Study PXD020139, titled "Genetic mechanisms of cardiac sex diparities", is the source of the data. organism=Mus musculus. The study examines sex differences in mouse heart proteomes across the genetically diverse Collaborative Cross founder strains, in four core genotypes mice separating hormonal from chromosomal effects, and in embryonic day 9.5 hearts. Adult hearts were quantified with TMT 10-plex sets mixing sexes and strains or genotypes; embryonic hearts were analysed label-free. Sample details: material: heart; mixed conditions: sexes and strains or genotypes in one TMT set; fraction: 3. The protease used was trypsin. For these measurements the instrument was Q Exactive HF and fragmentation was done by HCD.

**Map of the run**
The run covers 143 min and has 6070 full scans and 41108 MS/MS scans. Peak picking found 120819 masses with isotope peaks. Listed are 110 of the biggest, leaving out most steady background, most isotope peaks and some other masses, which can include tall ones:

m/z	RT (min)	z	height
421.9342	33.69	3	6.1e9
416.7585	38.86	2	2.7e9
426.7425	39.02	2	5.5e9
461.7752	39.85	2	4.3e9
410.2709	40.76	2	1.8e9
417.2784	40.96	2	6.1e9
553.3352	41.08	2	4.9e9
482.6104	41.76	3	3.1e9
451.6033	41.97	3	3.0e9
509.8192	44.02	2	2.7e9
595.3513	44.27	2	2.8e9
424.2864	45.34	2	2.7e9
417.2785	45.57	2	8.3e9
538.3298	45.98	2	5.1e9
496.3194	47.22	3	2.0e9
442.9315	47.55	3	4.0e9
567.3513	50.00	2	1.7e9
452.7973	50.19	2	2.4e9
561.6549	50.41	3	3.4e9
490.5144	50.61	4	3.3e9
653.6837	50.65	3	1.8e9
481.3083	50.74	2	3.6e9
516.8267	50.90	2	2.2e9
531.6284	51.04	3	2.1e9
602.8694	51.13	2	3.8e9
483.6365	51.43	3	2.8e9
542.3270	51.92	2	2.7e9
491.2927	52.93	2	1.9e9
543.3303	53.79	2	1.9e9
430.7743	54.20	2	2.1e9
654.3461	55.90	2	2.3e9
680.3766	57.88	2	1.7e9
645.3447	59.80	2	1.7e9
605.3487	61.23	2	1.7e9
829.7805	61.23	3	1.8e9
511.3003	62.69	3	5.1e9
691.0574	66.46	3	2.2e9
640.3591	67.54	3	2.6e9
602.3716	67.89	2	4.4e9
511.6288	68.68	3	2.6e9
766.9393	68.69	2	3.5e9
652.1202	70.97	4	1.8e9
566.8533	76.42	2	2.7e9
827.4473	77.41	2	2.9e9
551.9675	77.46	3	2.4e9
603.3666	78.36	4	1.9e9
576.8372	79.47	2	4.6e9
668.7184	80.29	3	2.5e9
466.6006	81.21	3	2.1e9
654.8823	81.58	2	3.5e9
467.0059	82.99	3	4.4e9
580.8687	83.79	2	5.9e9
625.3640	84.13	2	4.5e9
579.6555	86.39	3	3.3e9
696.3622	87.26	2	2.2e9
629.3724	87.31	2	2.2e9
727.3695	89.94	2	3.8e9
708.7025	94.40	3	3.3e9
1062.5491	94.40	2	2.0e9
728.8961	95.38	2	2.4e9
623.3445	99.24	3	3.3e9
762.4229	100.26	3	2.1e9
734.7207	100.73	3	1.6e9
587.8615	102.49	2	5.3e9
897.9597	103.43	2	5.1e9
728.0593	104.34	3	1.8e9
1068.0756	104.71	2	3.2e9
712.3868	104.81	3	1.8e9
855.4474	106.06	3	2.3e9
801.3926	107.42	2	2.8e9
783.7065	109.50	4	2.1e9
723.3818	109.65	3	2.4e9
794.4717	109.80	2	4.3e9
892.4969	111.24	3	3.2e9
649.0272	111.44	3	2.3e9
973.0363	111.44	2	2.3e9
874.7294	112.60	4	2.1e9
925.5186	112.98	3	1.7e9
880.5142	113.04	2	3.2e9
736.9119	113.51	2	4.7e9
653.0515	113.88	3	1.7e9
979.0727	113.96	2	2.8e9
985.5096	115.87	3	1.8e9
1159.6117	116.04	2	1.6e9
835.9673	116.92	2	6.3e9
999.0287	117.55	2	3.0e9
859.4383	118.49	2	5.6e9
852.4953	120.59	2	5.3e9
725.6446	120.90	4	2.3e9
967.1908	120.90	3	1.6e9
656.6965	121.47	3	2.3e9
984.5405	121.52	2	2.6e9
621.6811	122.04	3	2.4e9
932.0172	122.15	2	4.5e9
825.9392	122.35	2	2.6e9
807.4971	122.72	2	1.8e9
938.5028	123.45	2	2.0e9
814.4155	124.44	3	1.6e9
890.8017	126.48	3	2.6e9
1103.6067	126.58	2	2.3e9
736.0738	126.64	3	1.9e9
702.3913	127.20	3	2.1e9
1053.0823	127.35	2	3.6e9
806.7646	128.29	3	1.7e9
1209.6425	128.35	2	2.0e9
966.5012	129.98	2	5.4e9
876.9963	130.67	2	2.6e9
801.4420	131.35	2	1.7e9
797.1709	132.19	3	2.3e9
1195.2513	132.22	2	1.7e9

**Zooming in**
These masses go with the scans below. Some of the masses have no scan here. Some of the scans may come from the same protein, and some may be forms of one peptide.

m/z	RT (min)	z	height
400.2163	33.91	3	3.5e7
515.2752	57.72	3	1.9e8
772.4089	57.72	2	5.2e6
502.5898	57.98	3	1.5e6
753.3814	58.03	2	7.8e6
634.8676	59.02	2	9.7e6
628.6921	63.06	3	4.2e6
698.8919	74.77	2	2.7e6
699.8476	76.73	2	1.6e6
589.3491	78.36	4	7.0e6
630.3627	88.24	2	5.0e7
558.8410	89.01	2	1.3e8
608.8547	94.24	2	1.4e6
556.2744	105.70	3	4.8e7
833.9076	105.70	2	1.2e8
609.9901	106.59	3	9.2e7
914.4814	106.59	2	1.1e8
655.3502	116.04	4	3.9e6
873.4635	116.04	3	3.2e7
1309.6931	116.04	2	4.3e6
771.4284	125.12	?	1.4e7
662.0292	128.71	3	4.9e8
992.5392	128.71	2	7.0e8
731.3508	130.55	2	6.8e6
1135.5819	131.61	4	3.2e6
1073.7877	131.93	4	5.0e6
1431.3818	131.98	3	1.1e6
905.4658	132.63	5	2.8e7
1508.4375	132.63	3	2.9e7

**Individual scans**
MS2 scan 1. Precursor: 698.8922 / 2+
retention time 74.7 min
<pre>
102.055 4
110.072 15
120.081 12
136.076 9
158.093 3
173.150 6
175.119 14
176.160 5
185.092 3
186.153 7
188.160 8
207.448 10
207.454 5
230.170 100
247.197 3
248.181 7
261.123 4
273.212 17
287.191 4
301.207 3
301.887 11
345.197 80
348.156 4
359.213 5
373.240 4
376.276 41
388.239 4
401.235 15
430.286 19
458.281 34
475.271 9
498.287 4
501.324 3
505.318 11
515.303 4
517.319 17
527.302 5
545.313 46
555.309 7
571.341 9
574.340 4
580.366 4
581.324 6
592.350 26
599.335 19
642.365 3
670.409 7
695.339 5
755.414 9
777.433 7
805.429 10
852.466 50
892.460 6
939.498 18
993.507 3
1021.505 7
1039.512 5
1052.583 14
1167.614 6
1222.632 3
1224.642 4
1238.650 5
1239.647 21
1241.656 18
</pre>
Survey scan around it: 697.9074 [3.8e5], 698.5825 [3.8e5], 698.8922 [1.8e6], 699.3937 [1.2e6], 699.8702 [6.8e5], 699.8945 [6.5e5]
Marked peaks: 376.276 is y1 +K(tmt); 505.318 is y2 +E; 592.350 is y3 +S; 755.414 is y4 +Y; 852.466 is y5 +P; 939.498 is y6 +S; 1052.583 is y7 +L; 345.197 is b1 +(tmt)-D; 458.281 is b2 +L; 545.313 is b3 +S; 642.365 is b4 +P; 805.429 is b5 +Y; 892.460 is b6 +S; 1021.505 is b7 +E; 574.340 is y3-H2O; 527.302 is b3-H2O; 430.286 is a2; 517.319 is a3; 777.433 is a5; 993.507 is a7; 185.092 is int(SP); 261.123 is int(PY); 348.156 is int(SPY); 102.055 is immonium E; 136.076 is immonium Y; 230.170 is tag ion
ID: (tmt)-DLSPYSEK(tmt)
P(correct): 0.99
Competing matches: none in contention
From: Nesprin-1 (Syne1, Q6ZWR6)

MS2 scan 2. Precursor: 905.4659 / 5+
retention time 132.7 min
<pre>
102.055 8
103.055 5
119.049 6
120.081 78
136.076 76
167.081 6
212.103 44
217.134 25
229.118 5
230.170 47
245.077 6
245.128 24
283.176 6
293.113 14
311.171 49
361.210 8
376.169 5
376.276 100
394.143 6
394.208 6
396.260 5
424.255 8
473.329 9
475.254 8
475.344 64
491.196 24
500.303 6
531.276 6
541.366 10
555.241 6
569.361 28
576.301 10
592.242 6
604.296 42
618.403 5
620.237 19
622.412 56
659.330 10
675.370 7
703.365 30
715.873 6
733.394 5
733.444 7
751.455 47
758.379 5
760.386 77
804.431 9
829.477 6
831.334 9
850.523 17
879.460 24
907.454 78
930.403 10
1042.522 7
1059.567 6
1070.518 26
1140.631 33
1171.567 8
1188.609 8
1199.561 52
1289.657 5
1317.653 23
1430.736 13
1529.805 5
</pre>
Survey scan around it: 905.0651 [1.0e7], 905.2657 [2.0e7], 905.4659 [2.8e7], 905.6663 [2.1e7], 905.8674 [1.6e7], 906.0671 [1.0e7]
Marked peaks: 376.276 is y1 +K(tmt); 475.344 is y2 +V; 622.412 is y3 +F; 751.455 is y4 +E; 850.523 is y5 +V; 1140.631 is y15 2+; 361.210 is b1 +(tmt)-M; 475.254 is b2 +N; 604.296 is b3 +E; 703.365 is b4 +V; 760.386 is b5 +G; 907.454 is b6 +F; 1070.518 is b7 +Y; 1199.561 is b8 +E; 733.444 is y4-H2O; 576.301 is a3; 675.370 is a4; 879.460 is a6; 1042.522 is a7; 1171.567 is a8; 212.103 is int(PN); 217.134 is int(PF-CO); 229.118 is int(EV); 245.077 is int(DE); 245.128 is int(PF); 293.113 is int(YE); 311.171 is int(PNV); 376.169 is int(PFM); 394.143 is int(FMD); 424.255 is int(PNVI); 491.196 is int(PFMD); 569.361 is int(PNK(tmt)); 620.237 is int(PFMDE); 829.477 is int(PNK(tmt)PY); 102.055 is immonium E; 120.081 is immonium F; 136.076 is immonium Y; 230.170 is tag ion
ID: (tmt)-MNEVGFYEPFMDEPNVIPNK(tmt)PYTEEELVEFVK(tmt) selected as M+2
P(correct): 0.90
Competing matches: none in contention
From: Calsequestrin-2 (Casq2, O09161)

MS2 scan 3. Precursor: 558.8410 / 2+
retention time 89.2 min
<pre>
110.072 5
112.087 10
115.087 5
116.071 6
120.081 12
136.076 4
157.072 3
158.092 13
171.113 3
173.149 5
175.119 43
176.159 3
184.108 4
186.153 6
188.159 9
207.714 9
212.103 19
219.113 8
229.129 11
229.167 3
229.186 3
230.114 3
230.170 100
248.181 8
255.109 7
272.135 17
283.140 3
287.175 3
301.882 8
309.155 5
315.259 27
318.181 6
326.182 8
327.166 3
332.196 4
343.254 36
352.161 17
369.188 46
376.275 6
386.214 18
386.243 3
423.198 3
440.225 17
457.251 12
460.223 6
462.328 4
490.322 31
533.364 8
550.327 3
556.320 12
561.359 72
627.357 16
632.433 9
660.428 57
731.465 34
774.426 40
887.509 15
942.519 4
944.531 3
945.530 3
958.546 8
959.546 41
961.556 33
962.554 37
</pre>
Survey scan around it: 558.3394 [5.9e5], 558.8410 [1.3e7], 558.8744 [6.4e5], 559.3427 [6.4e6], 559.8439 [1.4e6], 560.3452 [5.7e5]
Marked peaks: 175.119 is y1 +R; 386.214 is y3 +PN; 457.251 is y4 +A; 229.129 is y4 2+; 556.320 is y5 +V; 627.357 is y6 +A; 774.426 is y7 +F; 343.254 is b1 +(tmt)-L; 490.322 is b2 +F; 561.359 is b3 +A; 660.428 is b4 +V; 731.465 is b5 +A; 158.092 is y1-NH3; 272.135 is y2-NH3; 369.188 is y3-NH3; 440.225 is y4-NH3; 315.259 is a1; 462.328 is a2; 533.364 is a3; 632.433 is a4; 550.327 is prec-NH3 2+; 171.113 is int(AV); 184.108 is int(PN-CO); 212.103 is int(PN); 219.113 is int(FA); 283.140 is int(APN); 318.181 is int(FAV); 112.087 is immonium R-NH3; 120.081 is immonium F; 230.170 is tag ion
ID: (tmt)-LFAVAPNR
P(correct): 0.99
Competing matches: none in contention
From: Collagen alpha-2(VI) chain (Col6a2, Q02788)

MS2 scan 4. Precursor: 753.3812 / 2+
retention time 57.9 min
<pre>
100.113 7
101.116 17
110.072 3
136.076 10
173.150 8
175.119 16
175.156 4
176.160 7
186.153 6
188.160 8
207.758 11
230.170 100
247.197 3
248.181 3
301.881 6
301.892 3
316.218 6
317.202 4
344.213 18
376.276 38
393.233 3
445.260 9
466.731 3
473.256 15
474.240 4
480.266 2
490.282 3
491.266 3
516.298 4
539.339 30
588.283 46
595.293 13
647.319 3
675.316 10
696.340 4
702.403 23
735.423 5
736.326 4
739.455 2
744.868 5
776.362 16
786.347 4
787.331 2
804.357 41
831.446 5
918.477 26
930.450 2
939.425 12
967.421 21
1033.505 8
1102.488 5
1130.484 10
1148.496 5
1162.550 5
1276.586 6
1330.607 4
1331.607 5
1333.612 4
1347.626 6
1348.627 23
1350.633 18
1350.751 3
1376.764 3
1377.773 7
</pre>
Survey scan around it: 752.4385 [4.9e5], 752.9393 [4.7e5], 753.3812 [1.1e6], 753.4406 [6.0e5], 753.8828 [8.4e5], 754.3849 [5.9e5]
Marked peaks: 376.276 is y1 +K(tmt); 539.339 is y2 +Y; 702.403 is y3 +Y; 831.446 is y4 +E; 918.477 is y5 +S; 1033.505 is y6 +D; 1162.550 is y7 +E; 344.213 is b1 +(tmt)-N; 473.256 is b2 +E; 588.283 is b3 +D; 675.316 is b4 +S; 804.357 is b5 +E; 967.421 is b6 +Y; 1130.484 is b7 +Y; 786.347 is b5-H2O; 787.331 is b5-NH3; 316.218 is a1; 445.260 is a2; 647.319 is a4; 776.362 is a5; 939.425 is a6; 1102.488 is a7; 744.868 is prec-NH3 2+; 136.076 is immonium Y; 230.170 is tag ion
ID: (tmt)-NEDSEYYK(tmt)
P(correct): 0.99
Competing matches: none in contention
From: Calsequestrin-2 (Casq2, O09161)

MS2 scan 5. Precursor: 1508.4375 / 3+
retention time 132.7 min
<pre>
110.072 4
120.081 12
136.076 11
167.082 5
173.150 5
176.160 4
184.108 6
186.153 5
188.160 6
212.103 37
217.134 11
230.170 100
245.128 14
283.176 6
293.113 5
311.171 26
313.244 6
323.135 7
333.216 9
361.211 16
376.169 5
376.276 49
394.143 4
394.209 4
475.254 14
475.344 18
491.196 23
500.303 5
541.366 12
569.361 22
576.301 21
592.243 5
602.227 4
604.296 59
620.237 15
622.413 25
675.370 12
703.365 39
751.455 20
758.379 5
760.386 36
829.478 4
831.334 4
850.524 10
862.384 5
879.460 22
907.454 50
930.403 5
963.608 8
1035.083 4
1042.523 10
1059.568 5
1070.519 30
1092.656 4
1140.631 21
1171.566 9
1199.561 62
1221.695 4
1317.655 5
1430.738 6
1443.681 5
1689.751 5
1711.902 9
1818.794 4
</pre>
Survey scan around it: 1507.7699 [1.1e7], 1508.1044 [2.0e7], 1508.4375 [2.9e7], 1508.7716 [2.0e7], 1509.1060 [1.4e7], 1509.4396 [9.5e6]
Marked peaks: 376.276 is y1 +K(tmt); 475.344 is y2 +V; 622.413 is y3 +F; 751.455 is y4 +E; 850.524 is y5 +V; 963.608 is y6 +L; 1092.656 is y7 +E; 1221.695 is y8 +E; 1711.902 is y12; 1035.083 is y13 2+ +K(tmt); 1140.631 is y15 2+ +PN; 361.211 is b1 +(tmt)-M; 475.254 is b2 +N; 604.296 is b3 +E; 703.365 is b4 +V; 760.386 is b5 +G; 907.454 is b6 +F; 1070.519 is b7 +Y; 1199.561 is b8 +E; 1443.681 is b10 +PF; 1689.751 is b12 +MD; 1818.794 is b13 +E; 333.216 is a1; 576.301 is a3; 675.370 is a4; 879.460 is a6; 1042.523 is a7; 1171.566 is a8; 184.108 is int(PN-CO); 212.103 is int(PN); 217.134 is int(PF-CO); 245.128 is int(PF); 293.113 is int(YE); 311.171 is int(PNV); 376.169 is int(PFM); 394.143 is int(FMD); 491.196 is int(PFMD); 569.361 is int(PNK(tmt)); 620.237 is int(PFMDE); 829.478 is int(PNK(tmt)PY); 120.081 is immonium F; 136.076 is immonium Y; 230.170 is tag ion
ID: (tmt)-MNEVGFYEPFMDEPNVIPNK(tmt)PYTEEELVEFVK(tmt) selected as M+2
P(correct): 0.98
Competing matches: none in contention
From: Calsequestrin-2 (Casq2, O09161)

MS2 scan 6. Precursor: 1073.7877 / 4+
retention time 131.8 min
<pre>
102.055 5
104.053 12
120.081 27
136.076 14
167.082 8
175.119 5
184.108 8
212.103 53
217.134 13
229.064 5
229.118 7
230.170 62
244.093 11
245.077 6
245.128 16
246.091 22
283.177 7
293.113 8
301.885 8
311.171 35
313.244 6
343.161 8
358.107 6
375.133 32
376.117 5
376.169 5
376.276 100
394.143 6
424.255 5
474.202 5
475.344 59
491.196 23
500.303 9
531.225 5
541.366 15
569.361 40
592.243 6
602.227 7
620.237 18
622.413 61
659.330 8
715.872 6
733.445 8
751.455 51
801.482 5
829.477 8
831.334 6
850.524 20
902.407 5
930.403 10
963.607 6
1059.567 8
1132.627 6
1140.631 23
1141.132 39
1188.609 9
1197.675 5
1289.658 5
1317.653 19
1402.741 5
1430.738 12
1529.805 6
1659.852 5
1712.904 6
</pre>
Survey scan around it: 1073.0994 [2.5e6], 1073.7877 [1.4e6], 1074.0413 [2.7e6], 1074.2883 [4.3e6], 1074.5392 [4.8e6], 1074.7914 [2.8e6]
Marked peaks: 376.276 is y1 +K(tmt); 475.344 is y2 +V; 622.413 is y3 +F; 751.455 is y4 +E; 850.524 is y5 +V; 963.607 is y6 +L; 1140.631 is y15 2+; 246.091 is b2 +MN; 375.133 is b3 +E; 474.202 is b4 +V; 531.225 is b5 +G; 733.445 is y4-H2O; 229.064 is b2-NH3; 358.107 is b3-NH3; 184.108 is int(PN-CO); 212.103 is int(PN); 217.134 is int(PF-CO); 229.118 is int(EV); 244.093 is int(NE); 245.077 is int(DE); 245.128 is int(PF); 293.113 is int(YE); 311.171 is int(PNV); 343.161 is int(NEV); 376.117 is int(MDE); 376.169 is int(PFM); 394.143 is int(FMD); 424.255 is int(PNVI); 491.196 is int(PFMD); 569.361 is int(PNK(tmt)); 620.237 is int(PFMDE); 829.477 is int(PNK(tmt)PY); 102.055 is immonium E; 104.053 is immonium M; 120.081 is immonium F; 136.076 is immonium Y; 230.170 is tag ion; 1141.132 is y15 2+ 13C
ID: MNEVGFYEPFMDEPNVIPNK(tmt)PYTEEELVEFVK(tmt)
P(correct): 0.90
Competing matches: none in contention
From: Calsequestrin-2 (Casq2, O09161)

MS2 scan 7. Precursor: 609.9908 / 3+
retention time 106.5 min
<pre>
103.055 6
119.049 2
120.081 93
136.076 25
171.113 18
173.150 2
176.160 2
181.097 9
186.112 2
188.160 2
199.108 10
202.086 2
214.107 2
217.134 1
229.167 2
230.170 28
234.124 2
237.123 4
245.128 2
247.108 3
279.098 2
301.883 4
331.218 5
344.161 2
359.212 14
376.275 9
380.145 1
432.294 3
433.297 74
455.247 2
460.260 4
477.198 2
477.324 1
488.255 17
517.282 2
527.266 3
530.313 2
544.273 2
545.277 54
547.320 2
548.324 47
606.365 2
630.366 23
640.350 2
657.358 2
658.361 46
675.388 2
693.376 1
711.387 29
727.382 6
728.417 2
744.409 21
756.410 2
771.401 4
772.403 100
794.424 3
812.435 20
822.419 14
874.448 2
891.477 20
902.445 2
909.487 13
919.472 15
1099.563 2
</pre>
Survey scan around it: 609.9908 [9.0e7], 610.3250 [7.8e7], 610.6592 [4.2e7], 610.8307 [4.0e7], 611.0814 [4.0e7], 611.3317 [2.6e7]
Marked peaks: 376.275 is y1 +K(tmt); 433.297 is y2 +G; 548.324 is y3 +D; 711.387 is y4 +Y; 812.435 is y5 +T; 909.487 is y6 +P; 455.247 is y6 2+; 359.212 is b1 +(tmt)-E; 488.255 is b2 +E; 545.277 is b3 +G; 658.361 is b4 +L; 772.403 is b5 +N; 919.472 is b6 +F; 530.313 is y3-H2O; 693.376 is y4-H2O; 794.424 is y5-H2O; 891.477 is y6-H2O; 527.266 is b3-H2O; 640.350 is b4-H2O; 902.445 is b6-NH3; 1099.563 is b8-H2O; 331.218 is a1; 460.260 is a2; 517.282 is a3; 630.366 is a4; 744.409 is a5; 171.113 is int(GL); 181.097 is int(PT-H2O); 199.108 is int(PT); 217.134 is int(FP-CO); 245.128 is int(FP); 279.098 is int(YD); 380.145 is int(TYD); 477.198 is int(PTYD); 120.081 is immonium F; 136.076 is immonium Y; 230.170 is tag ion
ID: (tmt)-EEGLNFPTYDGK(tmt)
P(correct): 0.99
Competing matches: none in contention
From: Calsequestrin-2 (Casq2, O09161)

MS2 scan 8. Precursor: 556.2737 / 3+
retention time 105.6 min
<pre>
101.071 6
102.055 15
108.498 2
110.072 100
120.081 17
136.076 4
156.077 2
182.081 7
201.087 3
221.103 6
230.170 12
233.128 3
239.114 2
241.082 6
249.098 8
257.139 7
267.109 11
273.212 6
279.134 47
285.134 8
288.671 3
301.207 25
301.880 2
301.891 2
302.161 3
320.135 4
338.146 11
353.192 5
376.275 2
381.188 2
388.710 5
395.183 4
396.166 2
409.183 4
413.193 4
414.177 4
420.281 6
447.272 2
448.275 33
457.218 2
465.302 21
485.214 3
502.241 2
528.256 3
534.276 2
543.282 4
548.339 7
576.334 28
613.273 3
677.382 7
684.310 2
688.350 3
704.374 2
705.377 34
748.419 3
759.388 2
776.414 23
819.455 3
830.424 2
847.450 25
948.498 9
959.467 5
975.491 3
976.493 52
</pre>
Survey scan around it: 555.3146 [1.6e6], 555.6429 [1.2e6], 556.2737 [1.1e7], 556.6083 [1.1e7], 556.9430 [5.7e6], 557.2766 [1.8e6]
Marked peaks: 182.081 is y1 +Y; 279.134 is y2 +P; 301.207 is b1 +(tmt)-A; 448.275 is b2 +F; 576.334 is b3 +Q; 705.377 is b4 +E; 776.414 is b5 +A; 847.450 is b6 +A; 976.493 is b7 +E; 688.350 is b4-NH3; 759.388 is b5-NH3; 830.424 is b6-NH3; 959.467 is b7-NH3; 273.212 is a1; 420.281 is a2; 548.339 is a3; 677.382 is a4; 748.419 is a5; 819.455 is a6; 948.498 is a7; 201.087 is int(EA); 239.114 is int(EH-CO); 249.098 is int(EH-H2O); 257.139 is int(HF-CO); 267.109 is int(EH); 285.134 is int(HF); 320.135 is int(AEH-H2O); 338.146 is int(AEH); 396.166 is int(EHF-H2O); 409.183 is int(AAEH); 413.193 is int(HFQ); 414.177 is int(EHF); 485.214 is int(AEHF); 101.071 is immonium Q; 102.055 is immonium E; 110.072 is immonium H; 120.081 is immonium F; 136.076 is immonium Y; 230.170 is tag ion
ID: (tmt)-AFQEAAEHFQPY
P(correct): 0.99
Competing matches: none in contention
From: Calsequestrin-2 (Casq2, O09161)

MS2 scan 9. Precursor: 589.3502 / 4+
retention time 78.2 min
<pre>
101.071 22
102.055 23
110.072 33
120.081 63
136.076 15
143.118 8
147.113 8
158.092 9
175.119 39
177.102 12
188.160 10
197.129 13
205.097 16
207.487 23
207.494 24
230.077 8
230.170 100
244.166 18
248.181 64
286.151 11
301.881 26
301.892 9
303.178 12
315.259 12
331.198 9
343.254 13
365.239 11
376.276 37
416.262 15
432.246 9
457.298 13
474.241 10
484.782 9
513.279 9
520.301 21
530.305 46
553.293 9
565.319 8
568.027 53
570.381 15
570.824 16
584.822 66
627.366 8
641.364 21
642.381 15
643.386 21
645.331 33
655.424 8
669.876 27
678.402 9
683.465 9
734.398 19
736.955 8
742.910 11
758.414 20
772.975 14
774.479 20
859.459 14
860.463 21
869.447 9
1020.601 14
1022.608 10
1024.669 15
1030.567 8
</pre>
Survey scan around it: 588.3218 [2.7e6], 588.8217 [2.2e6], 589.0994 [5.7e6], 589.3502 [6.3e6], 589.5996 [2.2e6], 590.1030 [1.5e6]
Marked peaks: no ion series assigned
ID: no peptide assigned

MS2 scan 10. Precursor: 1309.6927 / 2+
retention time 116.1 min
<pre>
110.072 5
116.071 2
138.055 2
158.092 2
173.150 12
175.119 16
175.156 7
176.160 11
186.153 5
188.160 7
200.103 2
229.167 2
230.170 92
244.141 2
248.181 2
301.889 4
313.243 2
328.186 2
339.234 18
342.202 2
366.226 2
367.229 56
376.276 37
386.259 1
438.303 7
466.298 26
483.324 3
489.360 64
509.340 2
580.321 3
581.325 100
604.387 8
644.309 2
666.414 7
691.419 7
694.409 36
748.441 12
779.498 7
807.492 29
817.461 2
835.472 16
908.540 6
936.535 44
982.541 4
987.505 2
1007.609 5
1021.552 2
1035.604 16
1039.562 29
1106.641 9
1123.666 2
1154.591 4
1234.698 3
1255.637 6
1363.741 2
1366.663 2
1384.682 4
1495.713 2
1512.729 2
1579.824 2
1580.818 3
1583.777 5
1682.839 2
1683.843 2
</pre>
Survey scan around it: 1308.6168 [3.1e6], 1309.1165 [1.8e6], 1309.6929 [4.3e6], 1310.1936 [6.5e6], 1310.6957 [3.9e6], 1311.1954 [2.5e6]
Marked peaks: 376.276 is y1 +K(tmt); 489.360 is y2 +L; 604.387 is y3 +D; 691.419 is y4 +S; 748.441 is y5 +G; 835.472 is y6 +S; 982.541 is y7 +F; 1039.562 is y8 +G; 1154.591 is y9 +D; 1255.637 is y10 +T; 1384.682 is y11 +E; 1512.729 is y12 +Q; 1583.777 is y13 +A; 1682.839 is y14 +V; 367.229 is b1 +(tmt)-H; 466.298 is b2 +V; 581.325 is b3 +D; 694.409 is b4 +L; 807.492 is b5 +L; 936.535 is b6 +E; 1035.604 is b7 +V; 1106.641 is b8 +A; 1234.698 is b9 +Q; 1363.741 is b10 +E; 1579.824 is b12 +TD; 817.461 is y6-H2O; 1021.552 is y8-H2O; 1366.663 is y11-H2O; 1495.713 is y12-NH3; 339.234 is a1; 438.303 is a2; 666.414 is a4; 779.498 is a5; 908.540 is a6; 1007.609 is a7; 200.103 is int(AQ); 328.186 is int(VDL); 342.202 is int(DLL); 110.072 is immonium H; 230.170 is tag ion; 1580.818 is b12 13C; 1683.843 is y14 13C
ID: (tmt)-HVDLLEVAQETDGFSGSDLK(tmt)
P(correct): 0.99
Competing matches: none in contention
From: Outer mitochondrial transmembrane helix translocase (Atad1, Q9D5T0)

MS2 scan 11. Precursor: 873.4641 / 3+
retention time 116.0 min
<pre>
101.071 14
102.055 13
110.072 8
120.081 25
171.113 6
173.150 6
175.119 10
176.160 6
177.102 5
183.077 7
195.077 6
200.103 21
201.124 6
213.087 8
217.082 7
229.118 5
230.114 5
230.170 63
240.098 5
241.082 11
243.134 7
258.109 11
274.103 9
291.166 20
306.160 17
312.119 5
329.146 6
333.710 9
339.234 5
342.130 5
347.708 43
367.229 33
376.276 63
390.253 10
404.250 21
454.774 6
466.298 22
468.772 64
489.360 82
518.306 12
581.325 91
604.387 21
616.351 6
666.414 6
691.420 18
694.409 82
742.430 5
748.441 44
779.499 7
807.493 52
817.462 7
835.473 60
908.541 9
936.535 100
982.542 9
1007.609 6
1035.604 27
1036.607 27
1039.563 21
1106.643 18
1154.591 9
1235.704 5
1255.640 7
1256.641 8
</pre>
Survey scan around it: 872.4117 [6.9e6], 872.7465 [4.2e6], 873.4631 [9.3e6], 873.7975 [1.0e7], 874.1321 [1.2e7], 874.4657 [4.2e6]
Same neutral mass as scan 10, at another charge and at about the same time. Recurring here: scan 10's y3, y4, y5, y6, y7, y8, y9 and y10.
Marked peaks: 376.276 is y1 +K(tmt); 489.360 is y2 +L; 604.387 is y3 +D; 691.420 is y4 +S; 748.441 is y5 +G; 835.473 is y6 +S; 982.542 is y7 +F; 1039.563 is y8 +G; 1154.591 is y9 +D; 1255.640 is y10 +T; 367.229 is b1 +(tmt)-H; 466.298 is b2 +V; 581.325 is b3 +D; 291.166 is b3 2+; 694.409 is b4 +L; 347.708 is b4 2+; 807.493 is b5 +L; 404.250 is b5 2+; 936.535 is b6 +E; 468.772 is b6 2+; 1035.604 is b7 +V; 518.306 is b7 2+; 1106.643 is b8 +A; 817.462 is y6-H2O; 339.234 is a1; 666.414 is a4; 779.499 is a5; 908.541 is a6; 1007.609 is a7; 171.113 is int(VA); 200.103 is int(AQ); 201.124 is int(DL-CO); 217.082 is int(TD); 229.118 is int(DL); 230.114 is int(QE-CO); 240.098 is int(QE-H2O); 243.134 is int(LE); 258.109 is int(QE); 274.103 is int(TDG); 329.146 is int(AQE); 101.071 is immonium Q; 102.055 is immonium E; 110.072 is immonium H; 120.081 is immonium F; 230.170 is tag ion; 1036.607 is b7 13C; 1256.641 is y10 13C
ID: (tmt)-HVDLLEVAQETDGFSGSDLK(tmt)
P(correct): 0.99
Competing matches: none in contention
From: Outer mitochondrial transmembrane helix translocase (Atad1, Q9D5T0)

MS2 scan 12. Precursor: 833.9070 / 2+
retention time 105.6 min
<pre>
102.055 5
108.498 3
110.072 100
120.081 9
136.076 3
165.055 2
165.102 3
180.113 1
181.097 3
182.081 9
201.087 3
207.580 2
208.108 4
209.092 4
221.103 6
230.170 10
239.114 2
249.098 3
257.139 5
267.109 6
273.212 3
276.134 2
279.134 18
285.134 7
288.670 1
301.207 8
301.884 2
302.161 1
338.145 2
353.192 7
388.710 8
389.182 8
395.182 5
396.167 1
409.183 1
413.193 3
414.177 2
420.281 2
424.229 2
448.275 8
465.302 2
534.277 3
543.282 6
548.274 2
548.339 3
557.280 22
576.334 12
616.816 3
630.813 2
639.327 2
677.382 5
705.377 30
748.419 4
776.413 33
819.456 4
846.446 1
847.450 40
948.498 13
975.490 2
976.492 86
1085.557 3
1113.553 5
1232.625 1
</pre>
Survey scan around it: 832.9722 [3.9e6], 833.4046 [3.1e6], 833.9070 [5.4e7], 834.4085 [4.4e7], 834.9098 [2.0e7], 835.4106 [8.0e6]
The same neutral mass as scan 8, in a different charge state and at about the same time. The peaks in common include scan 8's b2, b3, b4, b5, b6, b7, y1 and y2.
Marked peaks: 182.081 is y1 +Y; 279.134 is y2 +P; 301.207 is b1 +(tmt)-A; 448.275 is b2 +F; 576.334 is b3 +Q; 705.377 is b4 +E; 776.413 is b5 +A; 847.450 is b6 +A; 976.492 is b7 +E; 1113.553 is b8 +H; 557.280 is b8 2+; 630.813 is b9 2+ +F; 389.182 is y3-H2O; 548.274 is b8-H2O 2+; 273.212 is a1; 420.281 is a2; 548.339 is a3; 677.382 is a4; 748.419 is a5; 819.456 is a6; 948.498 is a7; 1085.557 is a8; 201.087 is int(EA); 239.114 is int(EH-CO); 249.098 is int(EH-H2O); 257.139 is int(HF-CO); 267.109 is int(EH); 276.134 is int(FQ); 285.134 is int(HF); 338.145 is int(AEH); 396.167 is int(EHF-H2O); 409.183 is int(AAEH); 413.193 is int(HFQ); 414.177 is int(EHF); 102.055 is immonium E; 110.072 is immonium H; 120.081 is immonium F; 136.076 is immonium Y; 230.170 is tag ion
ID: (tmt)-AFQEAAEHFQPY
P(correct): 0.99
Competing matches: none in contention
From: Calsequestrin-2 (Casq2, O09161)

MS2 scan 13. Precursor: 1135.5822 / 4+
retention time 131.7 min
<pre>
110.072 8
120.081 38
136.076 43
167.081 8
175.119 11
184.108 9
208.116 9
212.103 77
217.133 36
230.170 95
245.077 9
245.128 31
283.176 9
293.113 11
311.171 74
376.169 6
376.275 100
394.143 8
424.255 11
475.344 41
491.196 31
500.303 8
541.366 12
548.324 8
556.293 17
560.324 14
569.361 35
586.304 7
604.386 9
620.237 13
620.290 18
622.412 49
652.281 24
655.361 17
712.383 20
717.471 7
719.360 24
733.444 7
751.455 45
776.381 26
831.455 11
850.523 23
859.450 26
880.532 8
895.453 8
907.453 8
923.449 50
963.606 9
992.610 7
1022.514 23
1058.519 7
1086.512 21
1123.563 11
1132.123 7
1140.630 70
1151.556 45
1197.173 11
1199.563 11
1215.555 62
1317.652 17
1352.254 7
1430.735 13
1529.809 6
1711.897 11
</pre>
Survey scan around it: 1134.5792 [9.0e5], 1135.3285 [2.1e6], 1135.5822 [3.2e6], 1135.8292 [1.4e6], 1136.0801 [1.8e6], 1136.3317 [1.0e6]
Marked peaks: 376.275 is y1 +K(tmt); 475.344 is y2 +V; 622.412 is y3 +F; 751.455 is y4 +E; 850.523 is y5 +V; 963.606 is y6 +L; 1711.897 is y12; 1140.630 is y15 2+ +PNK(tmt); 1197.173 is y16 2+ +I; 1352.254 is y19 2+ +PNV; 620.290 is b3 +(tmt)-M(ox)NE; 719.360 is b4 +V; 776.381 is b5 +G; 923.449 is b6 +F; 1086.512 is b7 +Y; 1215.555 is b8 +E; 733.444 is y4-H2O; 1132.123 is y15-NH3 2+; 556.293 is b3-CH4SO; 655.361 is b4-CH4SO; 712.383 is b5-CH4SO; 859.450 is b6-CH4SO; 1022.514 is b7-CH4SO; 1151.556 is b8-CH4SO; 895.453 is a6; 1058.519 is a7; 184.108 is int(PN-CO); 212.103 is int(PN); 217.133 is int(PF-CO); 245.077 is int(DE); 245.128 is int(PF); 293.113 is int(YE); 311.171 is int(PNV); 376.169 is int(PFM); 394.143 is int(FMD); 424.255 is int(PNVI); 491.196 is int(PFMD); 569.361 is int(PNK(tmt)); 620.237 is int(PFMDE); 120.081 is immonium F; 136.076 is immonium Y; 230.170 is tag ion
ID: (tmt)-M(ox)NEVGFYEPFMDEPNVIPNK(tmt)PYTEEELVEFVK(tmt) selected as M+2
P(correct): 0.98
Competing matches: none in contention
From: Calsequestrin-2 (Casq2, O09161)

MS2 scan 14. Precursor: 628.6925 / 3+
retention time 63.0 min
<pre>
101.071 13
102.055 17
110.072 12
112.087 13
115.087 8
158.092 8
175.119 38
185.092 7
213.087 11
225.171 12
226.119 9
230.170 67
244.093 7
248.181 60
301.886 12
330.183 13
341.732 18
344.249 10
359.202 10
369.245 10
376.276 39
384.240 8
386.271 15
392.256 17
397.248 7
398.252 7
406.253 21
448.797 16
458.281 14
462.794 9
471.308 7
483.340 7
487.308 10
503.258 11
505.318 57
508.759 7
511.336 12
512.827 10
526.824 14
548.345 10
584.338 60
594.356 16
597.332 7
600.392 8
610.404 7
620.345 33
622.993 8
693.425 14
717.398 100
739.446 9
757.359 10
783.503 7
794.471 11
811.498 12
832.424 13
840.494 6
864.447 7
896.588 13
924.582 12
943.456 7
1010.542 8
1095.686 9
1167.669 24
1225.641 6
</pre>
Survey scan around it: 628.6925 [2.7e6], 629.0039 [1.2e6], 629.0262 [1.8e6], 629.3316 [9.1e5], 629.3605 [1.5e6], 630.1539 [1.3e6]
Marked peaks: 376.276 is y1 +K(tmt); 505.318 is y2 +E; 620.345 is y3 +D; 717.398 is y4 +P; 359.202 is y4 2+; 832.424 is y5 +D; 386.271 is b1 +(tmt)-R; 811.498 is b5; 406.253 is b5 2+; 924.582 is b6 +L; 462.794 is b6 2+; 526.824 is b7 2+ +Q; 1167.669 is b8 +D; 584.338 is b8 2+; 487.308 is y2-H2O; 943.456 is y6-NH3; 594.356 is b3-NH3; 693.425 is b4-NH3; 794.471 is b5-NH3; 397.248 is b5-H2O 2+; 783.503 is a5; 896.588 is a6; 185.092 is int(DP-CO); 213.087 is int(DP); 226.119 is int(PQ); 244.093 is int(QD); 101.071 is immonium Q; 102.055 is immonium E; 112.087 is immonium R-NH3; 230.170 is tag ion
ID: (tmt)-RPQVTLQDPDEK(tmt)
P(correct): 0.99
Competing matches: none in contention
From: NADH-cytochrome b5 reductase 1 (Cyb5r1, Q9DB73)

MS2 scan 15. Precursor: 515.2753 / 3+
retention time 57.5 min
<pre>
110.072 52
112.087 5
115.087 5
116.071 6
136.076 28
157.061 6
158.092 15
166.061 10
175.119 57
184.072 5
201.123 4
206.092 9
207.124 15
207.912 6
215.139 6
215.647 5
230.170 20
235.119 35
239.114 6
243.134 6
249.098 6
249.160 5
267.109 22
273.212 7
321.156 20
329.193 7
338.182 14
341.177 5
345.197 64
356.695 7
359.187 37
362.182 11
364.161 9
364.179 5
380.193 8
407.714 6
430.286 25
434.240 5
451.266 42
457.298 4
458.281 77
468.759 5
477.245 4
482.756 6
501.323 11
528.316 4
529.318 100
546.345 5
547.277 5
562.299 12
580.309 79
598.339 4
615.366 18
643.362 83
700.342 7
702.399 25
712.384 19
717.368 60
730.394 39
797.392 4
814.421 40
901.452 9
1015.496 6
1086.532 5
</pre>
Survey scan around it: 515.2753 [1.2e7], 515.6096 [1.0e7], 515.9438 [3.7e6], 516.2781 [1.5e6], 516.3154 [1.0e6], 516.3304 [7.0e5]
Marked peaks: 175.119 is y1 +R; 338.182 is y2 +Y; 451.266 is y3 +L; 580.309 is y4 +E; 717.368 is y5 +H; 359.187 is y5 2+; 814.421 is y6 +P; 407.714 is y6 2+; 901.452 is y7 +S; 1015.496 is y8 +N; 1086.532 is y9 +A; 345.197 is b1 +(tmt)-D; 458.281 is b2 +I; 529.318 is b3 +A; 643.362 is b4 +N; 730.394 is b5 +S; 482.756 is b7 2+ +PH; 547.277 is b8 2+ +E; 158.092 is y1-NH3; 321.156 is y2-NH3; 434.240 is y3-NH3; 562.299 is y4-H2O; 700.342 is y5-NH3; 797.392 is y6-NH3; 712.384 is b5-H2O; 430.286 is a2; 501.323 is a3; 615.366 is a4; 702.399 is a5; 207.124 is int(PH-CO); 215.139 is int(EL-CO); 235.119 is int(PH); 239.114 is int(HE-CO); 243.134 is int(EL); 249.098 is int(HE-H2O); 267.109 is int(HE); 362.182 is int(HEL-H2O); 364.161 is int(PHE); 380.193 is int(HEL); 477.245 is int(PHEL); 110.072 is immonium H; 112.087 is immonium R-NH3; 136.076 is immonium Y; 230.170 is tag ion
ID: (tmt)-DIANSPHELYR
P(correct): 0.99
Competing matches: none in contention
From: Collagen alpha-2(VI) chain (Col6a2, Q02788)

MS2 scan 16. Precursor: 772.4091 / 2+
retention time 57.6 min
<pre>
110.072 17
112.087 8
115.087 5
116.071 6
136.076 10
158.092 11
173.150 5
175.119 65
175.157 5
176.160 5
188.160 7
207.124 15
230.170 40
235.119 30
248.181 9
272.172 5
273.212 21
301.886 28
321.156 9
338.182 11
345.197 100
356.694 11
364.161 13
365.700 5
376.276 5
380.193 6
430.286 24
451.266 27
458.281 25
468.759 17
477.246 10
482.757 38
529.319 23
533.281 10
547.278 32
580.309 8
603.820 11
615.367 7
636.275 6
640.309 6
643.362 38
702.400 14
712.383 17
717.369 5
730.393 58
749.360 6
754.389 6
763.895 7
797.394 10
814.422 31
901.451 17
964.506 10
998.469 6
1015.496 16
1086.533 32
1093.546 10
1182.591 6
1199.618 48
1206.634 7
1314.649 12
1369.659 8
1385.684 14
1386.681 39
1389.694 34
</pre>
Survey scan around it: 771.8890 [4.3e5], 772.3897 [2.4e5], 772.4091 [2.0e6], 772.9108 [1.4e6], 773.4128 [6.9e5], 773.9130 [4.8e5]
The same neutral mass as scan 15, in a different charge state and at about the same time. Shared peaks include that scan's y2, y3, y4, y5, y6, y7, y8 and y9.
Marked peaks: 175.119 is y1 +R; 338.182 is y2 +Y; 451.266 is y3 +L; 580.309 is y4 +E; 717.369 is y5 +H; 814.422 is y6 +P; 901.451 is y7 +S; 1015.496 is y8 +N; 1086.533 is y9 +A; 1199.618 is y10 +I; 345.197 is b1 +(tmt)-D; 458.281 is b2 +I; 529.319 is b3 +A; 643.362 is b4 +N; 730.393 is b5 +S; 964.506 is b7 +PH; 482.757 is b7 2+; 1093.546 is b8 +E; 547.278 is b8 2+; 1206.634 is b9 +L; 603.820 is b9 2+; 158.092 is y1-NH3; 321.156 is y2-NH3; 797.394 is y6-NH3; 998.469 is y8-NH3; 1182.591 is y10-NH3; 712.383 is b5-H2O; 430.286 is a2; 615.367 is a4; 702.400 is a5; 763.895 is prec-NH3 2+; 207.124 is int(PH-CO); 235.119 is int(PH); 364.161 is int(PHE); 380.193 is int(HEL); 477.246 is int(PHEL); 640.309 is int(PHELY); 110.072 is immonium H; 112.087 is immonium R-NH3; 136.076 is immonium Y; 230.170 is tag ion
ID: (tmt)-DIANSPHELYR
P(correct): 0.99
Competing matches: none in contention
From: Collagen alpha-2(VI) chain (Col6a2, Q02788)

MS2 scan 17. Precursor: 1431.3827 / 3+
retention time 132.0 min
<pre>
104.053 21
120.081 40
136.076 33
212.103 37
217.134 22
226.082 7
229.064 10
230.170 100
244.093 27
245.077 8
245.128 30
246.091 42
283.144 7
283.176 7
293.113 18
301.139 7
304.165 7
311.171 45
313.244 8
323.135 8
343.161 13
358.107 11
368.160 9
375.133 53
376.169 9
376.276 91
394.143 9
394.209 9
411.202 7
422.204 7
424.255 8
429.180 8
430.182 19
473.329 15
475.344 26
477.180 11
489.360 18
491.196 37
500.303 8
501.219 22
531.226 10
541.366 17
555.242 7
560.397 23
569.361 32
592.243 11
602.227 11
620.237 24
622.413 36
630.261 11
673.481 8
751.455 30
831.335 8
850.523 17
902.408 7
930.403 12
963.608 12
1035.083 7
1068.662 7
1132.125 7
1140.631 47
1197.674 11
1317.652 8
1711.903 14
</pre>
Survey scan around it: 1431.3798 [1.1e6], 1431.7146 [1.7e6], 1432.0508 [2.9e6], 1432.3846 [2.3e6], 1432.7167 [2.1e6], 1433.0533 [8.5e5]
Same neutral mass as scan 6, in a different charge state and at about the same time. The peaks in common include scan 6's b5, y1, y2, y3, y4, y5, y6 and y15 2+.
Marked peaks: 376.276 is y1 +K(tmt); 475.344 is y2 +V; 622.413 is y3 +F; 751.455 is y4 +E; 850.523 is y5 +V; 963.608 is y6 +L; 1711.903 is y12; 1035.083 is y13 2+ +K(tmt); 1140.631 is y15 2+ +PN; 246.091 is b2 +MN; 375.133 is b3 +E; 531.226 is b5 +VG; 1132.125 is y15-NH3 2+; 229.064 is b2-NH3; 358.107 is b3-NH3; 212.103 is int(PN); 217.134 is int(PF-CO); 226.082 is int(NE-H2O); 244.093 is int(NE); 245.077 is int(DE); 245.128 is int(PF); 293.113 is int(YE); 304.165 is int(VGF); 311.171 is int(PNV); 343.161 is int(NEV); 368.160 is int(GFY); 376.169 is int(PFM); 394.143 is int(FMD); 424.255 is int(PNVI); 491.196 is int(PFMD); 501.219 is int(EEEL); 569.361 is int(PNK(tmt)); 620.237 is int(PFMDE); 104.053 is immonium M; 120.081 is immonium F; 136.076 is immonium Y; 230.170 is tag ion
ID: MNEVGFYEPFMDEPNVIPNK(tmt)PYTEEELVEFVK(tmt)
P(correct): 0.90
Competing matches: none in contention
From: Calsequestrin-2 (Casq2, O09161)

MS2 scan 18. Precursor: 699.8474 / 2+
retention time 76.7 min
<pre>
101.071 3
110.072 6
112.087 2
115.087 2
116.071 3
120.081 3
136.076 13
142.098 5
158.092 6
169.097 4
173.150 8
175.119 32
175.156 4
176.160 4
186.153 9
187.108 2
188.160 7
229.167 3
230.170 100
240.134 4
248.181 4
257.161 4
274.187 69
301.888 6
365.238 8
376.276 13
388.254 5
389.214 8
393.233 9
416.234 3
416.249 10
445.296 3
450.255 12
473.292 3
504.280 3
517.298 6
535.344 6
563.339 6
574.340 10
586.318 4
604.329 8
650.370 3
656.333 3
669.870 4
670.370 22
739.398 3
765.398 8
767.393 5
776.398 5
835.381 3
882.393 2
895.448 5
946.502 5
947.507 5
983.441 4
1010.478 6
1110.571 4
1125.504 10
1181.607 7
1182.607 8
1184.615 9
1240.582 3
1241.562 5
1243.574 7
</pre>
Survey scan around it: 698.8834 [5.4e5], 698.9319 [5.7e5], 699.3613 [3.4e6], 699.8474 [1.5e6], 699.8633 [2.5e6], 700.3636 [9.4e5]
Marked peaks: 175.119 is y1 +R; 274.187 is y2 +V; 389.214 is y3 +D; 882.393 is y7; 983.441 is y8 +T; 416.249 is b1 +(tmt)-W; 517.298 is b2 +T; 604.329 is b3 +S; 767.393 is b4 +Y; 895.448 is b5 +Q; 1010.478 is b6 +D; 1125.504 is b7 +D; 158.092 is y1-NH3; 257.161 is y2-NH3; 586.318 is b3-H2O; 388.254 is a1; 739.398 is a4; 101.071 is immonium Q; 112.087 is immonium R-NH3; 136.076 is immonium Y; 230.170 is tag ion
ID: (tmt)-WTSYQDDVR
P(correct): 0.99
Competing matches: none in contention
From: Nesprin-1 (Syne1, Q6ZWR6)

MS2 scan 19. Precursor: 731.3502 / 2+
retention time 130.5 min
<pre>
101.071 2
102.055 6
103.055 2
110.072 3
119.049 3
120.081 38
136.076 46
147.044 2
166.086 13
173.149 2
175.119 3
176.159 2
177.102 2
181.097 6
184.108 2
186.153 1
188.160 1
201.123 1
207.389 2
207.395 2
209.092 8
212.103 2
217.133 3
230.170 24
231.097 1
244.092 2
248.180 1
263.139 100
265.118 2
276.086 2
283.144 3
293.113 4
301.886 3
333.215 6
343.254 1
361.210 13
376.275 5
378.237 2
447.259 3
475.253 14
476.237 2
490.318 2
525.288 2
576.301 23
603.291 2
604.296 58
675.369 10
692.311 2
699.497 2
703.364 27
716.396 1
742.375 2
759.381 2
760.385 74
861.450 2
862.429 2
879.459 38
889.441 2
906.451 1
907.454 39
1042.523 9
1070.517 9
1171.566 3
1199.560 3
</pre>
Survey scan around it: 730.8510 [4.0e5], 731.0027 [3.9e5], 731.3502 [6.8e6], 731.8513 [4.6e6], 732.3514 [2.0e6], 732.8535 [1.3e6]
Marked peaks: 166.086 is y1 +F; 263.139 is y2 +P; 361.210 is b1 +(tmt)-M; 475.253 is b2 +N; 604.296 is b3 +E; 703.364 is b4 +V; 760.385 is b5 +G; 907.454 is b6 +F; 1070.517 is b7 +Y; 1199.560 is b8 +E; 742.375 is b5-H2O; 889.441 is b6-H2O; 333.215 is a1; 447.259 is a2; 576.301 is a3; 675.369 is a4; 879.459 is a6; 1042.523 is a7; 1171.566 is a8; 244.092 is int(NE); 265.118 is int(YE-CO); 293.113 is int(YE); 102.055 is immonium E; 120.081 is immonium F; 136.076 is immonium Y; 230.170 is tag ion
ID: (tmt)-MNEVGFYEPF
P(correct): 0.99
Competing matches: none in contention
From: Calsequestrin-2 (Casq2, O09161)

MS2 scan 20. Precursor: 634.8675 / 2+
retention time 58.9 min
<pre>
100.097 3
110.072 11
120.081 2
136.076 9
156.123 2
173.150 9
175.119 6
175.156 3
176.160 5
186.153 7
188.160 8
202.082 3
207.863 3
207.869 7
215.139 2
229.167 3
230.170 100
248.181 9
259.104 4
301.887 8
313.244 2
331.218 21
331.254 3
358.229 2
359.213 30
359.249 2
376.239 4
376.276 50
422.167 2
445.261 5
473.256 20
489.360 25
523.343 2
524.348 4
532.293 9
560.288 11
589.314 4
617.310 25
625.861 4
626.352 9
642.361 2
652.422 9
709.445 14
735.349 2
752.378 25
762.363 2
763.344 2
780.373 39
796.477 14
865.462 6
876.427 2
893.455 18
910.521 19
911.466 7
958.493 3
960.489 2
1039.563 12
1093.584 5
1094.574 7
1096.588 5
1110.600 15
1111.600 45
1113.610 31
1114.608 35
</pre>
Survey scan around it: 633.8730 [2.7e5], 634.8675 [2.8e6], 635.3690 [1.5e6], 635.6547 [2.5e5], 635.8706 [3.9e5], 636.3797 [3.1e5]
Marked peaks: 376.276 is y1 +K(tmt); 489.360 is y2 +L; 652.422 is y3 +Y; 709.445 is y4 +G; 796.477 is y5 +S; 910.521 is y6 +N; 359.213 is b1 +(tmt)-E; 473.256 is b2 +N; 560.288 is b3 +S; 617.310 is b4 +G; 780.373 is b5 +Y; 893.455 is b6 +L; 359.249 is y1-NH3; 762.363 is b5-H2O; 763.344 is b5-NH3; 876.427 is b6-NH3; 331.218 is a1; 445.261 is a2; 532.293 is a3; 589.314 is a4; 752.378 is a5; 865.462 is a6; 625.861 is prec-H2O 2+; 626.352 is prec-NH3 2+; 202.082 is int(NS); 259.104 is int(NSG); 422.167 is int(NSGY); 136.076 is immonium Y; 230.170 is tag ion
ID: (tmt)-ENSGYLK(tmt)
P(correct): 0.99
Competing matches: none in contention
From: Mitochondrial import receptor subunit TOM70 (Tomm70, Q9CZW5)

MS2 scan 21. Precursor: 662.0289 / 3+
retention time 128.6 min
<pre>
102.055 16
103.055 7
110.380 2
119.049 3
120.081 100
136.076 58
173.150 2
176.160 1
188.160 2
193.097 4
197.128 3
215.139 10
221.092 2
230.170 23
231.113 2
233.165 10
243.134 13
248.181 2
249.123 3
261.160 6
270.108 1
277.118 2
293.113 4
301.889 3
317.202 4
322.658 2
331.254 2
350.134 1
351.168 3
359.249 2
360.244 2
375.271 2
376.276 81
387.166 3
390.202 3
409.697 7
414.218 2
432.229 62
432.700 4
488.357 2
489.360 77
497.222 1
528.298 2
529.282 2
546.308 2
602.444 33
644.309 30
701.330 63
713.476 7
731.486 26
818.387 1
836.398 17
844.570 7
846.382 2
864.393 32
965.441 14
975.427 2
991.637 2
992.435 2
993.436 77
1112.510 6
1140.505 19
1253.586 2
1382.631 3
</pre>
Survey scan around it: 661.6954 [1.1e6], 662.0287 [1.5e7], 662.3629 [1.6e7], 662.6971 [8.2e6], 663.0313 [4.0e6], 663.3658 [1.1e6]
Marked peaks: 376.276 is y1 +K(tmt); 489.360 is y2 +L; 602.444 is y3 +I; 731.486 is y4 +E; 844.570 is y5 +L; 991.637 is y6 +F; 317.202 is b1 +(tmt)-S; 432.229 is b2 +D; 529.282 is b3 +P; 644.309 is b4 +D; 701.330 is b5 +G; 864.393 is b6 +Y; 993.436 is b7 +E; 1140.505 is b8 +F; 1253.586 is b9 +L; 1382.631 is b10 +E; 359.249 is y1-NH3; 713.476 is y4-H2O; 414.218 is b2-H2O; 846.382 is b6-H2O; 975.427 is b7-H2O; 836.398 is a6; 965.441 is a7; 1112.510 is a8; 193.097 is int(GY-CO); 215.139 is int(LE-CO); 221.092 is int(GY); 233.165 is int(FL-CO); 243.134 is int(LE); 249.123 is int(EF-CO); 261.160 is int(FL); 270.108 is int(PDG); 277.118 is int(EF); 293.113 is int(YE); 350.134 is int(GYE); 390.202 is int(EFL); 102.055 is immonium E; 120.081 is immonium F; 136.076 is immonium Y; 230.170 is tag ion
ID: (tmt)-SDPDGYEFLEILK(tmt)
P(correct): 0.99
Competing matches: none in contention
From: Calsequestrin-2 (Casq2, O09161)

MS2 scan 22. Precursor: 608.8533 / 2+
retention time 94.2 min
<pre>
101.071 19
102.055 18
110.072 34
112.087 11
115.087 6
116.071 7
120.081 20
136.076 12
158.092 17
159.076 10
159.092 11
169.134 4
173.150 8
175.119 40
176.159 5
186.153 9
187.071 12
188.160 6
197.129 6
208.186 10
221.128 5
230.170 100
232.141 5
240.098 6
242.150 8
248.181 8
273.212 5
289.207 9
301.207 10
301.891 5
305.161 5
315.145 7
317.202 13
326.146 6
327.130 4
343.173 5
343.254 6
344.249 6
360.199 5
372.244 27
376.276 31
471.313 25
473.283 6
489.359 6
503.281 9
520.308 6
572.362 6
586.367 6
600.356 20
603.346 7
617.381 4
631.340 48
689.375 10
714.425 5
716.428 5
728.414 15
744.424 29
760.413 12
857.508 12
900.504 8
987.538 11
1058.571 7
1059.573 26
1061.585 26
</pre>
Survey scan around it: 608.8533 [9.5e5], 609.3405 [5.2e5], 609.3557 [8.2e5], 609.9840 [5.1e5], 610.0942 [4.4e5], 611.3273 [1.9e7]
Marked peaks: 175.119 is y1 +R; 232.141 is y2 +G; 360.199 is y3 +Q; 473.283 is y4 +L; 586.367 is y5 +L; 714.425 is y6 +Q; 900.504 is y7 +W; 317.202 is b1 +(tmt)-S; 503.281 is b2 +W; 631.340 is b3 +Q; 744.424 is b4 +L; 857.508 is b5 +L; 158.092 is y1-NH3; 343.173 is y3-NH3; 289.207 is a1; 603.346 is a3; 716.428 is a4; 101.071 is immonium Q; 112.087 is immonium R-NH3; 159.092 is immonium W; 230.170 is tag ion
ID: (tmt)-SWQLLQGR
P(correct): 0.99
Competing matches: none in contention
From: Nesprin-1 (Syne1, Q6ZWR6)

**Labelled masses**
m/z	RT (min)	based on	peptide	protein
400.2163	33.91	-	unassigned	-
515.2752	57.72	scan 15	(tmt)-DIANSPHELYR	Col6a2
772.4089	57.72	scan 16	(tmt)-DIANSPHELYR	Col6a2
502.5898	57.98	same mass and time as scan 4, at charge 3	(tmt)-NEDSEYYK(tmt)	Casq2
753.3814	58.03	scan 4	(tmt)-NEDSEYYK(tmt)	Casq2
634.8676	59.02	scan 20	(tmt)-ENSGYLK(tmt)	Tomm70
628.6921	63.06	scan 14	(tmt)-RPQVTLQDPDEK(tmt)	Cyb5r1
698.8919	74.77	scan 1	(tmt)-DLSPYSEK(tmt)	Syne1
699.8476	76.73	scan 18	(tmt)-WTSYQDDVR	Syne1
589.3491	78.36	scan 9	unassigned	-
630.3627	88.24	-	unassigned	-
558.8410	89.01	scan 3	(tmt)-LFAVAPNR	Col6a2
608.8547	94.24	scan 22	(tmt)-SWQLLQGR	Syne1
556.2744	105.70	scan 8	(tmt)-AFQEAAEHFQPY	Casq2
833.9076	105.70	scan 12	(tmt)-AFQEAAEHFQPY	Casq2
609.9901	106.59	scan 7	(tmt)-EEGLNFPTYDGK(tmt)	Casq2
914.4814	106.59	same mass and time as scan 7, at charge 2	(tmt)-EEGLNFPTYDGK(tmt)	Casq2
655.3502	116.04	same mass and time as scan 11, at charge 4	(tmt)-HVDLLEVAQETDGFSGSDLK(tmt)	Atad1
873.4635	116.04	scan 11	(tmt)-HVDLLEVAQETDGFSGSDLK(tmt)	Atad1
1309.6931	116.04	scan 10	(tmt)-HVDLLEVAQETDGFSGSDLK(tmt)	Atad1
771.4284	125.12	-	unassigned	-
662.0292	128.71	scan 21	(tmt)-SDPDGYEFLEILK(tmt)	Casq2
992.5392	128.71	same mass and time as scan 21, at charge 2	(tmt)-SDPDGYEFLEILK(tmt)	Casq2
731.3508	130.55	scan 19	(tmt)-MNEVGFYEPF	Casq2
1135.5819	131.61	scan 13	(tmt)-M(ox)NEVGFYEPFMDEPNVIPNK(tmt)PYTEEELVEFVK(tmt) selected as M+2	Casq2
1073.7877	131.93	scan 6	MNEVGFYEPFMDEPNVIPNK(tmt)PYTEEELVEFVK(tmt)	Casq2
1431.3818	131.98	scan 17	MNEVGFYEPFMDEPNVIPNK(tmt)PYTEEELVEFVK(tmt)	Casq2
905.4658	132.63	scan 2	(tmt)-MNEVGFYEPFMDEPNVIPNK(tmt)PYTEEELVEFVK(tmt) selected as M+2	Casq2
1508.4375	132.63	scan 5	(tmt)-MNEVGFYEPFMDEPNVIPNK(tmt)PYTEEELVEFVK(tmt) selected as M+2	Casq2

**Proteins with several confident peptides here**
- Scans 1, 18 and 22: 3 peptides of Nesprin-1 (Syne1, Q6ZWR6). These scans cover residues 3030-3037, 3389-3397 and 7005-7012 of its 8799 residues.
- Scans 2, 4, 5, 6, 7, 8, 12, 13, 17, 19 and 21: 6 peptides of Calsequestrin-2 (Casq2, O09161). These scans cover residues 20-31, 173-192, 211-242 and 277-289 of its 415 residues.
- Scans 3, 15 and 16: 2 peptides of Collagen alpha-2(VI) chain (Col6a2, Q02788). These scans cover residues 202-209 and 218-228 of its 1034 residues.